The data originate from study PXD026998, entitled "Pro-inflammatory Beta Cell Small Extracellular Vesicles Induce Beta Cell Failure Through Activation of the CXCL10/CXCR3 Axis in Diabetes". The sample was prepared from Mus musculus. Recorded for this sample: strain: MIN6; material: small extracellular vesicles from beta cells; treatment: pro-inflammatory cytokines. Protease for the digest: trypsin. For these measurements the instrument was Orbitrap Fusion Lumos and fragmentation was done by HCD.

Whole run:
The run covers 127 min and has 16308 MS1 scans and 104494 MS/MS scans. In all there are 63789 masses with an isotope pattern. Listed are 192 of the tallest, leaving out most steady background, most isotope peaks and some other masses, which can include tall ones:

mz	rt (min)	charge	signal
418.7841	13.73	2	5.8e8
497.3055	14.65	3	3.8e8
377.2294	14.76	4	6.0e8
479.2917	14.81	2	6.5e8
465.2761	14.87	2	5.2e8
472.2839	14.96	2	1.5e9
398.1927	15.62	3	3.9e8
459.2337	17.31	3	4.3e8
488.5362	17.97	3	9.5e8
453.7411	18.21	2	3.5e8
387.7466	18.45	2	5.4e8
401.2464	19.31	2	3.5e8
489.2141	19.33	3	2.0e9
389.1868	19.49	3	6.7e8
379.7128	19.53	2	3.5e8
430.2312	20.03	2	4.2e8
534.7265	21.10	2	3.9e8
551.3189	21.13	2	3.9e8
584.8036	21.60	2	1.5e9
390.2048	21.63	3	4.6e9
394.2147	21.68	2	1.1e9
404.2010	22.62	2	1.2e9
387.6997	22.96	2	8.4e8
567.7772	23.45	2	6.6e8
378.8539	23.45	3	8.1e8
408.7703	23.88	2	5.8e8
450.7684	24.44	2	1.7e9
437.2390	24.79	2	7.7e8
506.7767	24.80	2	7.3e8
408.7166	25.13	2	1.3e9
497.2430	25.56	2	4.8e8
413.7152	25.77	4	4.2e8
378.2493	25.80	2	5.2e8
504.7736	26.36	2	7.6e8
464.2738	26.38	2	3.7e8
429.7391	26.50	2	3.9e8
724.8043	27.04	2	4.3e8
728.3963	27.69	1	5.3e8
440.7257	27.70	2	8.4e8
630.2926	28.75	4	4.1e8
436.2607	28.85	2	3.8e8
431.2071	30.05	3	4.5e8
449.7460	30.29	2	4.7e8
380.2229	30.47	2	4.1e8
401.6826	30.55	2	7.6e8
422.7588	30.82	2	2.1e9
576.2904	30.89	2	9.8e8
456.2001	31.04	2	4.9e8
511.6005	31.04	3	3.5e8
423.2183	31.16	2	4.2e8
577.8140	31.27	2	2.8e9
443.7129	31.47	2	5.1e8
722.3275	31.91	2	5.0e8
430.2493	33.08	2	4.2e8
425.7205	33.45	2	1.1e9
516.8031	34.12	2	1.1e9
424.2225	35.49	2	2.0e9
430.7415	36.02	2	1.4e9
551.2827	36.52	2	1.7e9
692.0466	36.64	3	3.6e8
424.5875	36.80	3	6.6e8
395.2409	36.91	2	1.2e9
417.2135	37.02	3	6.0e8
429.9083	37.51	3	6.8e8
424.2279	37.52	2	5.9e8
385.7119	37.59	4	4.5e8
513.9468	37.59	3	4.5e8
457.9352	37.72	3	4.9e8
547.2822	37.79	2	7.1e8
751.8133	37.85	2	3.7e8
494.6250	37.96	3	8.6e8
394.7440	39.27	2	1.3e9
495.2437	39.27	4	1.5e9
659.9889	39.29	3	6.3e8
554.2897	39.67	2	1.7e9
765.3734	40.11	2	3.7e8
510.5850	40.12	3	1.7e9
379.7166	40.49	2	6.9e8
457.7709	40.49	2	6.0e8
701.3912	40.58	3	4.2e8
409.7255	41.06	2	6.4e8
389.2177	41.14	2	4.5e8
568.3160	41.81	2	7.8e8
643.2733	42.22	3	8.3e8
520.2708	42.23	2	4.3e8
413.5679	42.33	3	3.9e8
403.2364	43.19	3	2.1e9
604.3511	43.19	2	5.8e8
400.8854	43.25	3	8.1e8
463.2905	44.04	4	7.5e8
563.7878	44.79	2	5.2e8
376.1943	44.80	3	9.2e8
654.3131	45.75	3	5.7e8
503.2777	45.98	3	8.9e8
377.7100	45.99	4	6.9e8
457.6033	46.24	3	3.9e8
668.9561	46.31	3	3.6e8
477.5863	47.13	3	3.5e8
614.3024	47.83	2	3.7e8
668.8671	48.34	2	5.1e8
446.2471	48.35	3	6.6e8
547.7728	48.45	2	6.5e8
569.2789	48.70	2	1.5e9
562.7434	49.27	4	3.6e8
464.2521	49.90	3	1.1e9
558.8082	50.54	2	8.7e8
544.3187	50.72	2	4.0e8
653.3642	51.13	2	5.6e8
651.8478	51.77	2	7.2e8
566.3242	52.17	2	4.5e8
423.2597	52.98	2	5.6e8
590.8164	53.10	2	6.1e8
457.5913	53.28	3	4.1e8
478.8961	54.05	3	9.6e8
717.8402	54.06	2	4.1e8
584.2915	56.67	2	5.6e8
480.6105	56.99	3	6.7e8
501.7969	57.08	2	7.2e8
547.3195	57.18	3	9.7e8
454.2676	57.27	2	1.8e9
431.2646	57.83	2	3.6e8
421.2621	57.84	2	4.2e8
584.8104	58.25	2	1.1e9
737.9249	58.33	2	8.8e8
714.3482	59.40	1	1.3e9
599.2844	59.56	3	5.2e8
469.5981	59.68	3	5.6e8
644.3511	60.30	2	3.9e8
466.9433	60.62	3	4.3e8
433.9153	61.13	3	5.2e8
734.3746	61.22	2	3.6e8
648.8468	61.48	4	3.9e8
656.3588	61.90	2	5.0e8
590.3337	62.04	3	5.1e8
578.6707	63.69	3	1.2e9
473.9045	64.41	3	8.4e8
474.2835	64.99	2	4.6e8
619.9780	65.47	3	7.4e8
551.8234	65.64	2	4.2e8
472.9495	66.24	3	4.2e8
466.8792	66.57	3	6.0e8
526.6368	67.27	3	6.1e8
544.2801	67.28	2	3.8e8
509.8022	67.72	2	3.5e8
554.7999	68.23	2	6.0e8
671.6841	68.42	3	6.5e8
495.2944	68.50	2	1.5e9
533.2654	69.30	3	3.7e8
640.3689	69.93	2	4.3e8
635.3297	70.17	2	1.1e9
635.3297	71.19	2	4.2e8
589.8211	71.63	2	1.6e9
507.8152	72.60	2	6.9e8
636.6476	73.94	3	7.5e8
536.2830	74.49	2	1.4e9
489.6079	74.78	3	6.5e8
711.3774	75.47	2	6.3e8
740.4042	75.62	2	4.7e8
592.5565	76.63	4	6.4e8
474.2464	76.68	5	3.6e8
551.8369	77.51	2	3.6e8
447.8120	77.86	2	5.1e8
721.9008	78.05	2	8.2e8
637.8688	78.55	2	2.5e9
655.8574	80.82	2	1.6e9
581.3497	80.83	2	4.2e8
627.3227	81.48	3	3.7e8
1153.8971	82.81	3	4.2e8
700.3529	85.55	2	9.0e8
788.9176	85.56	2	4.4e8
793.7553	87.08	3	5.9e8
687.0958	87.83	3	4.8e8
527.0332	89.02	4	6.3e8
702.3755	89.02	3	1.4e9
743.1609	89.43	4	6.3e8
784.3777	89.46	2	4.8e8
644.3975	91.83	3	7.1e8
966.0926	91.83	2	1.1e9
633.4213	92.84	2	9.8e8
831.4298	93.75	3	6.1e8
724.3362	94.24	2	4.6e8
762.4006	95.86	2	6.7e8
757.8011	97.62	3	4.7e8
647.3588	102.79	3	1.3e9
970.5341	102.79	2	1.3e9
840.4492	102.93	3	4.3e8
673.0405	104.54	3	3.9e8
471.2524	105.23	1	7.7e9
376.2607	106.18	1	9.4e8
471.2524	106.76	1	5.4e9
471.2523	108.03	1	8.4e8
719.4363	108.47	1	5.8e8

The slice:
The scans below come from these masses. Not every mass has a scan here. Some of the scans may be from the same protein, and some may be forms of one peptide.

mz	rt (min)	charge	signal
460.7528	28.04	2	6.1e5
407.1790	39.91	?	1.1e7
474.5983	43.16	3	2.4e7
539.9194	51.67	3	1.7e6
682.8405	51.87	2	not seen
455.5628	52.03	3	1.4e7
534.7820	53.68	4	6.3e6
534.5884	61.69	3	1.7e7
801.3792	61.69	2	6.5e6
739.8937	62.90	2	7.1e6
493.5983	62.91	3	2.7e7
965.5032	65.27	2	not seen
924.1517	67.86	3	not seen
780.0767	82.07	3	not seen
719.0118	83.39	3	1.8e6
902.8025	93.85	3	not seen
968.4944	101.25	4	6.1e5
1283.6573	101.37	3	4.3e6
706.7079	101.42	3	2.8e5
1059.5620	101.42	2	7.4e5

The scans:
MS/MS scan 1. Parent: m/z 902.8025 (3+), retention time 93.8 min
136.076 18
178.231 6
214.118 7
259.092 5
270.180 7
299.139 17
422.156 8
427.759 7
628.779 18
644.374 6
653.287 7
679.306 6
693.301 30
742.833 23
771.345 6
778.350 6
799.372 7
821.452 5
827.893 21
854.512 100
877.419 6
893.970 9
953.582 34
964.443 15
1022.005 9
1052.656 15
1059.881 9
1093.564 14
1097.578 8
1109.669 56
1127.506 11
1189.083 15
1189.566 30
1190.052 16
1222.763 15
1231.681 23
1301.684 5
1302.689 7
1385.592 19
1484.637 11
Leading candidate: DTEAHVPDVYEEVLGVVPITTLGPR 90%
Peak labels: 644.37 y6, 854.51 y8, 427.76 y8^2+, 953.58 y9, 1052.66 y10, 1109.67 y11, 1222.76 y12, 653.29 b6, 964.44 b9, 1127.51 b10, 628.78 b11^2+, 1385.59 b12, 693.30 b12^2+, 1484.64 b13, 742.83 b13^2+, 799.37 b14^2+, 827.89 b15^2+, 877.42 b16^2+, 259.09 int EE, 270.18 int VLG, 422.16 int YEE, 136.08 imm(Y)

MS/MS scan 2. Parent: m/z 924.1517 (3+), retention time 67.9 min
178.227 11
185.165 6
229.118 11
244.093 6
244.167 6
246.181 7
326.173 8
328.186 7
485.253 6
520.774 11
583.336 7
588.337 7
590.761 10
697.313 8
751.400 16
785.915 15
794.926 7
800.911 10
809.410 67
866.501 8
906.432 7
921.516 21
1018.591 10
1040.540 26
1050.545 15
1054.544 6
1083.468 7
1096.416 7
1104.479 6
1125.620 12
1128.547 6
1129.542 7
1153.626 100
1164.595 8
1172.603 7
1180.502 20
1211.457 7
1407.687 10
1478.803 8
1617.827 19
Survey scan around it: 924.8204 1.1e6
Leading candidate: VEVVEERQAIPLDQNEGIYVQDVK 99%
Peak labels: 246.18 y2, 588.34 y5, 751.40 y6, 921.52 y8, 1050.55 y9, 1164.60 y10, 1407.69 y12, 1617.83 y14, 809.41 y14^2+, 1172.60 y20^2+, 229.12 b2, 328.19 b3, 485.25 b8^2+, 1040.54 b9, 520.77 b9^2+, 1153.63 b10, 1478.80 b13, 800.91 y14-NH3^2+, 794.93 b14-H2O^2+, 244.09 int DQ, 326.17 int PLD, 697.31 int PLDQNE

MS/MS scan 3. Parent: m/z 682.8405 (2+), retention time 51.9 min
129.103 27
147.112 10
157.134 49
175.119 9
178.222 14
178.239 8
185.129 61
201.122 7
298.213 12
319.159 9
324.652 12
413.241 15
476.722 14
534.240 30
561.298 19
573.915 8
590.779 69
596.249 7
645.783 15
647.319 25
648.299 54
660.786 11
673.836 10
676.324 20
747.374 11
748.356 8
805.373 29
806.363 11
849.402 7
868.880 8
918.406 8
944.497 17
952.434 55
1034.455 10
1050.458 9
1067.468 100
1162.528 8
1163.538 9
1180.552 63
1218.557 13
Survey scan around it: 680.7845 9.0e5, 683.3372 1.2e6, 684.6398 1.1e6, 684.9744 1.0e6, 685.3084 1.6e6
Leading candidate: ALLDFEDKNGDK 99%
Peak labels: 147.11 y1, 319.16 y3, 561.30 y5, 676.32 y6, 805.37 y7, 952.43 y8, 476.72 y8^2+, 1067.47 y9, 534.24 y9^2+, 1180.55 y10, 590.78 y10^2+, 647.32 y11^2+, 185.13 b2, 298.21 b3, 413.24 b4, 1218.56 b11, 129.10 y1-H2O, 1050.46 y9-NH3, 1162.53 y10-H2O, 1163.54 y10-NH3, 157.13 a2, 673.84 prec-H2O^2+

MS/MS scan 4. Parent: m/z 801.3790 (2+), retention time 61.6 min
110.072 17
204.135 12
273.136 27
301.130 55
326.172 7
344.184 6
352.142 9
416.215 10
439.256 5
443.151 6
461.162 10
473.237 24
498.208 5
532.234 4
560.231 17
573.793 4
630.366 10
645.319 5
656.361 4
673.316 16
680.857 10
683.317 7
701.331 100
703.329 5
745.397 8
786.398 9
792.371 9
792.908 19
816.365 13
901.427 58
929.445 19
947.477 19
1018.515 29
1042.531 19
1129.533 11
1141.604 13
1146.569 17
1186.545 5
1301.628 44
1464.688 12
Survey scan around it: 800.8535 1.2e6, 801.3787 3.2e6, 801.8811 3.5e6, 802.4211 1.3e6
Leading candidate: HYC[+57.0215]VILDPMGPDGK 99%
Peak labels: 204.14 y2, 416.22 y4, 473.24 y5, 701.33 y7, 816.37 y8, 929.45 y9, 1042.53 y10, 1141.60 y11, 1301.63 y12, 1464.69 y13, 301.13 b2, 461.16 b3, 560.23 b4, 673.32 b5, 786.40 b6, 901.43 b7, 1129.53 b9, 1186.55 b10, 683.32 y7-H2O, 443.15 b3-H2O, 273.14 a2, 532.23 a4, 645.32 a5, 792.37 prec-H2O^2+, 326.17 int LDP, 439.26 int ILDP, 110.07 imm(H)
Probably mixed in: ELTLQAMADGVNKGR [z=2] - 344.18 b3, 630.37 y6, 656.36 b6, 745.40 y7, 947.48 y9, 1018.52 y10, 1146.57 y11

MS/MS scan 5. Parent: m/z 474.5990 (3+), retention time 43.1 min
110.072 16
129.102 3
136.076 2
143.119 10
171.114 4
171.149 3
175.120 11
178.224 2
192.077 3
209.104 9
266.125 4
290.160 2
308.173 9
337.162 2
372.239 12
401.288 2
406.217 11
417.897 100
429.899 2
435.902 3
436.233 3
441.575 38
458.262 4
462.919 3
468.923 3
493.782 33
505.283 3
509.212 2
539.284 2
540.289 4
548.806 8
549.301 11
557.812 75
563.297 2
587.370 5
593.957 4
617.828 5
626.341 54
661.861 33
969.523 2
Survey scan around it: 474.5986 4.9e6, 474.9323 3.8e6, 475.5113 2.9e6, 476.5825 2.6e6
Leading candidate: VAHQAGDRWLIR 99%
Peak labels: 175.12 y1, 401.29 y3, 587.37 y4, 372.24 y5^2+, 458.26 y7^2+, 493.78 y8^2+, 557.81 y9^2+, 626.34 y10^2+, 417.90 y10^3+, 661.86 y11^2+, 441.58 y11^3+, 171.11 b2, 308.17 b3, 436.23 b4, 969.52 y8-NH3, 548.81 y9-H2O^2+, 549.30 y9-NH3^2+, 617.83 y10-NH3^2+, 290.16 b3-H2O, 143.12 a2, 468.92 prec-NH3^3+, 209.10 int AH, 266.13 int HQ, 337.16 int AHQ, 110.07 imm(H)

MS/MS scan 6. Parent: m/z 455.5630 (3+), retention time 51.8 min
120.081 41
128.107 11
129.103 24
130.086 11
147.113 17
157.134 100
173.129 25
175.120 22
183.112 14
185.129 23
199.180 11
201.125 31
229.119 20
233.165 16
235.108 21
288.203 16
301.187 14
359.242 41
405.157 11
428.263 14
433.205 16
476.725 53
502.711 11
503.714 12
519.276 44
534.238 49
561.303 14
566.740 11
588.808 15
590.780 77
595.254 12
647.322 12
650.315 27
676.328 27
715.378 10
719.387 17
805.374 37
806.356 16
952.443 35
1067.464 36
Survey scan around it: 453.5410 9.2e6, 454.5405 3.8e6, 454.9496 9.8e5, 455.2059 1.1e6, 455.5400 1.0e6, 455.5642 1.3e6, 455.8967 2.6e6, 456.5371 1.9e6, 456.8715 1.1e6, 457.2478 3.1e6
The same neutral mass as scan 3, at another charge and at about the same time. Shared peaks include scan 3's y6, y7, y8, y8^2+, y9, y9^2+, y10^2+ and y11^2+.
Leading candidate: ALLDFEDKNGDK 99%
Peak labels: 147.11 y1, 433.21 y4, 561.30 y5, 676.33 y6, 805.37 y7, 952.44 y8, 476.73 y8^2+, 1067.46 y9, 534.24 y9^2+, 590.78 y10^2+, 647.32 y11^2+, 185.13 b2, 129.10 y1-H2O, 130.09 y1-NH3, 157.13 a2, 201.13 int LD-CO, 229.12 int LD, 120.08 imm(F)

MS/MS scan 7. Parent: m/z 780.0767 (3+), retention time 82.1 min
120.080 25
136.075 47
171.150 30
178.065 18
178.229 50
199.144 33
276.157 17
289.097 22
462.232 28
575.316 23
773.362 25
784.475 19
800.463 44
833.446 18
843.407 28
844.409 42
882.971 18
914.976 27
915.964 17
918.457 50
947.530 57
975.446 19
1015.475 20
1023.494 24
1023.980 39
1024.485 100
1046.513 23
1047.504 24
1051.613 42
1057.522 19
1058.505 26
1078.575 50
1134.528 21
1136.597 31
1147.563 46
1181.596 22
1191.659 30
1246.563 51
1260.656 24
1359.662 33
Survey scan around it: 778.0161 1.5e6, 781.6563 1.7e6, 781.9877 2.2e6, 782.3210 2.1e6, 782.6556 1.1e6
Leading candidate: VRAVIGSTYMLTQDEVLWEK 90%
Peak labels: 276.16 y2, 462.23 y3, 575.32 y4, 918.46 y7, 1046.51 y8, 1147.56 y9, 1260.66 y10, 784.48 b8, 947.53 b9, 1078.58 b10, 1191.66 b11, 120.08 b2-NH3^2+, 136.08 imm(Y)

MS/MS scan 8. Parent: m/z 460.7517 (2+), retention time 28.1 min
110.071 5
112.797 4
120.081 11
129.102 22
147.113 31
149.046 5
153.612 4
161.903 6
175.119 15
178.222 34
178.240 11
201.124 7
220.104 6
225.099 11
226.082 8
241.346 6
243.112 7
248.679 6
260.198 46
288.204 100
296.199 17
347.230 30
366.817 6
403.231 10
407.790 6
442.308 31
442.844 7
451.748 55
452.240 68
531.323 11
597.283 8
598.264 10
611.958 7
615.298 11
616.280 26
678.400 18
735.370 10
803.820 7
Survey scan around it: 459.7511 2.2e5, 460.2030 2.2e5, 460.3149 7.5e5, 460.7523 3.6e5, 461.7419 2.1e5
Leading candidate: QNFKDLR 90%
Peak labels: 175.12 y1, 288.20 y2, 403.23 y3, 531.32 y4, 678.40 y5, 243.11 b2, 225.10 b2-H2O, 226.08 b2-NH3, 615.30 b5-H2O, 616.28 b5-NH3, 451.75 prec-H2O^2+, 452.24 prec-NH3^2+, 120.08 imm(F)

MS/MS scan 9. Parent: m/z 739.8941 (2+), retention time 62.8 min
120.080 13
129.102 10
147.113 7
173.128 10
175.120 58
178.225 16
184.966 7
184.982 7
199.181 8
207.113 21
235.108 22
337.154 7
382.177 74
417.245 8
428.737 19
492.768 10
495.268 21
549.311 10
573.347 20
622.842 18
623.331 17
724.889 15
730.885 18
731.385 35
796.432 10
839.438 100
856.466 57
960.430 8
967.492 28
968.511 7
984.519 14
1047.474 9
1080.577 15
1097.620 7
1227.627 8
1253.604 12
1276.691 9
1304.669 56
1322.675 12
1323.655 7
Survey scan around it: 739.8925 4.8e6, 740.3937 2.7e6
Leading candidate: SFFLQPGERLER 99%
Peak labels: 175.12 y1, 417.25 y3, 573.35 y4, 856.47 y7, 428.74 y7^2+, 984.52 y8, 492.77 y8^2+, 1097.62 y9, 549.31 y9^2+, 622.84 y10^2+, 235.11 b2, 382.18 b3, 495.27 b4, 623.33 b5, 1304.67 b11, 839.44 y7-NH3, 967.49 y8-NH3, 1080.58 y9-NH3, 207.11 a2, 730.89 prec-H2O^2+, 731.39 prec-NH3^2+, 120.08 imm(F)

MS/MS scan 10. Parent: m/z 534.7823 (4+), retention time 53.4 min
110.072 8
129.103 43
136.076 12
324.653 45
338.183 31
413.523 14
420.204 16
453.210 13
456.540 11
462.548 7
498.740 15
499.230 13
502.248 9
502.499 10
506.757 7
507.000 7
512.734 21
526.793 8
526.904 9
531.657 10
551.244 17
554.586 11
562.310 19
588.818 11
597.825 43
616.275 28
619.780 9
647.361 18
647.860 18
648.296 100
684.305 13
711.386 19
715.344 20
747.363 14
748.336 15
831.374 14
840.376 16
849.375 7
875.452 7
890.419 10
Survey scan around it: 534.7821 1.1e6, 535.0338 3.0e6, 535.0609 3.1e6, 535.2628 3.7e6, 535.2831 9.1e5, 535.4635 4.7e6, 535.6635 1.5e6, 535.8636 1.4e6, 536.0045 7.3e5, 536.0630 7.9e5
Leading candidate: VVSYRVPHNAAVQVYDYR 90%
Peak labels: 338.18 y2, 453.21 y3, 616.28 y4, 715.34 y5, 526.79 b9^2+, 562.31 b10^2+, 597.83 b11^2+, 647.36 b12^2+, 711.39 b13^2+, 498.74 y8-NH3^2+, 588.82 b11-H2O^2+, 110.07 imm(H), 136.08 imm(Y), 647.86 b12^2+ M+1
Probably mixed in: HTTERDFHVDEQTTVKVPMMNR [z=5] - 420.20 y3, 551.24 y4, 648.30 y5, 747.36 y6

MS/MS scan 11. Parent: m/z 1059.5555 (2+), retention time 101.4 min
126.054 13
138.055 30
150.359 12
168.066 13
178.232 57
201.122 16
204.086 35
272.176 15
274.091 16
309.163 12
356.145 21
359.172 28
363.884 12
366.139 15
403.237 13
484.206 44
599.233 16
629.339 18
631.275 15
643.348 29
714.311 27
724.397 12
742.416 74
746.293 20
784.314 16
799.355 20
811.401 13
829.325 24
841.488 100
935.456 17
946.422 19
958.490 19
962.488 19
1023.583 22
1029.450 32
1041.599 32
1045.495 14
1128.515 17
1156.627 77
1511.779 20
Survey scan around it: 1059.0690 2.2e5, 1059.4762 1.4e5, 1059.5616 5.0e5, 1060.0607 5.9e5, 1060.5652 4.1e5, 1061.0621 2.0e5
Leading candidate: VVFGPELVSLDPEEQFTVL 90%
Peak labels: 962.49 y8, 403.24 b4, 629.34 b6, 742.42 b7, 841.49 b8, 1041.60 b10, 1156.63 b11, 1511.78 b14, 724.40 b7-H2O, 1023.58 b10-H2O, 356.15 int PEE, 484.21 int PEEQ, 631.28 int PEEQF

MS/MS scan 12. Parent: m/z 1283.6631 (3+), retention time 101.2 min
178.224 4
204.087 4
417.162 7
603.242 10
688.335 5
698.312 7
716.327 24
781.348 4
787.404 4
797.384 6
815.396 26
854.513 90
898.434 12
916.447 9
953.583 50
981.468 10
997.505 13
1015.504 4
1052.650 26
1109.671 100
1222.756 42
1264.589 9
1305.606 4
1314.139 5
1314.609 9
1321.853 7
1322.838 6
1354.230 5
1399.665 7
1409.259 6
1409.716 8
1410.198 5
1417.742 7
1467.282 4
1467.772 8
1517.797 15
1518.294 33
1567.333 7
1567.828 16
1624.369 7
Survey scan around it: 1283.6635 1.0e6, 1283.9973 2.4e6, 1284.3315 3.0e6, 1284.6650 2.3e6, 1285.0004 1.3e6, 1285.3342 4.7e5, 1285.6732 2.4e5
Compared with scan 1, the neutral mass is about 1142.58 Da heavier. Shared peaks include that scan's y8, y9, y10, y11 and y12. Shifted by that mass, divided by the ion's charge: that scan's b12^2+ to 1264.59 (b22^2+ here).
Leading candidate: TGEEWLVTVQDTEAHVPDVYEEVLGVVPITTLGPR 90%
Peak labels: 854.51 y8, 953.58 y9, 1052.65 y10, 1109.67 y11, 1222.76 y12, 1417.74 y26^2+, 1467.28 y27^2+, 1517.80 y28^2+, 1567.33 y29^2+, 417.16 b4, 603.24 b5, 716.33 b6, 815.40 b7, 916.45 b8, 1015.50 b9, 898.43 b16^2+, 1264.59 b22^2+, 698.31 b6-H2O, 797.38 b7-H2O, 997.51 b9-H2O, 1305.61 b23-NH3^2+, 688.34 a6, 787.40 a7, 1467.77 y27^2+ M+1, 1518.29 y28^2+ M+1, 1567.83 y29^2+ M+1

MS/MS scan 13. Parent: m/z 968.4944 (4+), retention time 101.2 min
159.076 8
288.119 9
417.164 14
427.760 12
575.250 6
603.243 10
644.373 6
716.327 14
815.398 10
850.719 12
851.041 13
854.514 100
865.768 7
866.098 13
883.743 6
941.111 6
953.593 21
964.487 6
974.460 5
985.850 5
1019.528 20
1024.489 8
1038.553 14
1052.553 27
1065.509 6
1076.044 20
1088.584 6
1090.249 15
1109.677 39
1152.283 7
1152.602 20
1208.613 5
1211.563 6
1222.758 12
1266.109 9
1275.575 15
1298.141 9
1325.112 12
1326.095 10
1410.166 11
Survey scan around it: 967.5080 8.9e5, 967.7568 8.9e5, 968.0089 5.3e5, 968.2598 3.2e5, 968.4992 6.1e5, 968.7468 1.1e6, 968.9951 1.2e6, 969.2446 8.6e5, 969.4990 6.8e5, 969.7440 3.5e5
Leading candidate: TGEEWLVTVQDTEAHVPDVYEEVLGVVPITTLGPR plus a sodium ion in place of a proton (+21.982 Da), site not determined 40%
Peak labels: 644.37 y6, 854.51 y8, 427.76 y8^2+, 953.59 y9, 1109.68 y11, 1222.76 y12, 1038.55 y19^2+, 985.85 y27^3+, 1019.53 y28^3+, 1052.55 y29^3+, 1090.25 y30^3+, 1152.28 y31^3+, 159.08 b2, 288.12 b3, 417.16 b4, 603.24 b5, 716.33 b6, 815.40 b7, 1275.58 b22^2+, 1325.11 b23^2+, 1410.17 b25^2+, 575.25 a5

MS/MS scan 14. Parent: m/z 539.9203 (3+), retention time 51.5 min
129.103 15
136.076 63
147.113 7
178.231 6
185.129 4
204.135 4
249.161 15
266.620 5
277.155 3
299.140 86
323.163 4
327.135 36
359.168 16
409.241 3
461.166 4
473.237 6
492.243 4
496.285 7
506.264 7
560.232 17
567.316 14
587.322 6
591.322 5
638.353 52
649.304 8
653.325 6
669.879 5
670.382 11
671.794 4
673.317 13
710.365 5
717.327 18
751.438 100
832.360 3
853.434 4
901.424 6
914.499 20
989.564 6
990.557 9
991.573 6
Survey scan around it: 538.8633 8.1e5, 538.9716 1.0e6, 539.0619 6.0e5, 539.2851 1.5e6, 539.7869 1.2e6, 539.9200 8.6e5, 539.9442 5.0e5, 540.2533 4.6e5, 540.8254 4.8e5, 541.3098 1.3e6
Compared with scan 4, the neutral mass is about 16.00 Da heavier. Recurring here: that scan's b3, b4, b5, b7, y2 and y5. Shifted by that mass: that scan's y7 to 717.33, y8 to 832.36.
Leading candidate: HYC[+57.0215]VILDPM[+15.9949]GPDGK 99%
Peak labels: 147.11 y1, 204.14 y2, 473.24 y5, 717.33 y7, 359.17 y7^2+, 832.36 y8, 461.17 b3, 560.23 b4, 673.32 b5, 901.42 b7, 129.10 y1-H2O, 653.33 y7-CH4SO, 327.14 int GPDG, 136.08 imm(Y)

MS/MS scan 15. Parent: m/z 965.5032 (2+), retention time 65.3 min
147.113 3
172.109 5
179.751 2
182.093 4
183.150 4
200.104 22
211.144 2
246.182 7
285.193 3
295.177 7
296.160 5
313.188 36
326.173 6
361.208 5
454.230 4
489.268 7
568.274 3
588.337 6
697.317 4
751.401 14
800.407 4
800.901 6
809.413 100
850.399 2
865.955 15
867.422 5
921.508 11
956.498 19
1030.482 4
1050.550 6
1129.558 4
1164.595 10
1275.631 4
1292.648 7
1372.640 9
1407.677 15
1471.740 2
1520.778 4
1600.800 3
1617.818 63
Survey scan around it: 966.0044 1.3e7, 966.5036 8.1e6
Compared with scan 2, the neutral mass is about 840.44 Da lighter. Shared peaks include scan 2's y5, y6, y8, y9, y10, y12, y14 and y14^2+. Shifted by that mass: scan 2's b9 to 200.10 (b2 here), b10 to 313.19 (b3 here).
Leading candidate: QAIPLDQNEGIYVQDVK 99%
Peak labels: 147.11 y1, 246.18 y2, 361.21 y3, 489.27 y4, 588.34 y5, 751.40 y6, 921.51 y8, 1050.55 y9, 1164.60 y10, 1292.65 y11, 1407.68 y12, 1520.78 y13, 1617.82 y14, 809.41 y14^2+, 865.96 y15^2+, 200.10 b2, 313.19 b3, 1275.63 y11-NH3, 1600.80 y14-NH3, 800.41 y14-H2O^2+, 800.90 y14-NH3^2+, 182.09 b2-H2O, 295.18 b3-H2O, 296.16 b3-NH3, 172.11 a2, 285.19 a3, 956.50 prec-H2O^2+, 183.15 int IP-CO, 211.14 int IP, 326.17 int PLD, 454.23 int PLDQ, 568.27 int PLDQN, 697.32 int PLDQNE

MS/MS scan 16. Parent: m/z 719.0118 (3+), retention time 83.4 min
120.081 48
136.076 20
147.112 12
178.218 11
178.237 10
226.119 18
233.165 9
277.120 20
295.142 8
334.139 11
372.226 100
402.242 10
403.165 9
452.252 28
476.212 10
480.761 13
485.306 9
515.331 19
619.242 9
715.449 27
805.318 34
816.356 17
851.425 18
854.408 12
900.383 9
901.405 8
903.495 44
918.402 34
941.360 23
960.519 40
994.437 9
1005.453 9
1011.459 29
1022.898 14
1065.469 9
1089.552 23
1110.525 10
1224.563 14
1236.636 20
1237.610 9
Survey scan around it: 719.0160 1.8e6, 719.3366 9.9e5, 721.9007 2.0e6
Leading candidate: VM[+15.9949]AGDEWLFEGPGTYIPQK selected as M+1 90%
Peak labels: 147.11 y1, 372.23 y3, 485.31 y4, 903.50 y8, 452.25 y8^2+, 960.52 y9, 480.76 y9^2+, 1089.55 y10, 1236.64 y11, 619.24 b6, 805.32 b7, 918.40 b8, 1065.47 b9, 854.41 b8-CH4SO, 900.38 b8-H2O, 226.12 int PQ, 277.12 int FE, 334.14 int FEG, 120.08 imm(F), 136.08 imm(Y)

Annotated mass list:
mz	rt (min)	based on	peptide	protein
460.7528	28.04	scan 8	QNFKDLR	Mvp
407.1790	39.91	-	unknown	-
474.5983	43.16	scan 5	VAHQAGDRWLIR	Mvp
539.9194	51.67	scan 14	HYC[+57.0215]VILDPM[+15.9949]GPDGK	Mvp
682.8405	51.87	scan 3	ALLDFEDKNGDK	Mvp
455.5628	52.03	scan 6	ALLDFEDKNGDK	Mvp
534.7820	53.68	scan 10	VVSYRVPHNAAVQVYDYR	Mvp
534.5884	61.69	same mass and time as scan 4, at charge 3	HYC[+57.0215]VILDPMGPDGK	Mvp
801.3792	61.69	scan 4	HYC[+57.0215]VILDPMGPDGK	Mvp
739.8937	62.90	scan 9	SFFLQPGERLER	Mvp
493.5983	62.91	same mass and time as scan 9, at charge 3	SFFLQPGERLER	Mvp
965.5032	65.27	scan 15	QAIPLDQNEGIYVQDVK	Mvp
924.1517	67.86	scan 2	VEVVEERQAIPLDQNEGIYVQDVK	Mvp
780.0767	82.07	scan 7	VRAVIGSTYMLTQDEVLWEK	Mvp
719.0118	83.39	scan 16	VM[+15.9949]AGDEWLFEGPGTYIPQK selected as M+1	Mvp
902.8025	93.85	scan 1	DTEAHVPDVYEEVLGVVPITTLGPR	Mvp
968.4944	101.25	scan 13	TGEEWLVTVQDTEAHVPDVYEEVLGVVPITTLGPR with a sodium ion in place of a proton (+21.982 Da); the site is not settled (only a guess)	Mvp, if the peptide is right
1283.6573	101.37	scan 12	TGEEWLVTVQDTEAHVPDVYEEVLGVVPITTLGPR	Mvp
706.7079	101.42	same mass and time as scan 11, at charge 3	VVFGPELVSLDPEEQFTVL	Mvp
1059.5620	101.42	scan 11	VVFGPELVSLDPEEQFTVL	Mvp

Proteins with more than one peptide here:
- Scans 1, 2, 3, 4, 5, 6, 7, 8, 9, 10, 11, 12, 14, 15 and 16: 13 peptides of Major vault protein (Mvp, Q9EQK5). These scans cover residues 125-155, 233-239, 245-293, 307-318, 349-360, 371-394, 398-417, 457-474 and 480-498 of its 861 residues. Scan 13 may belong here too.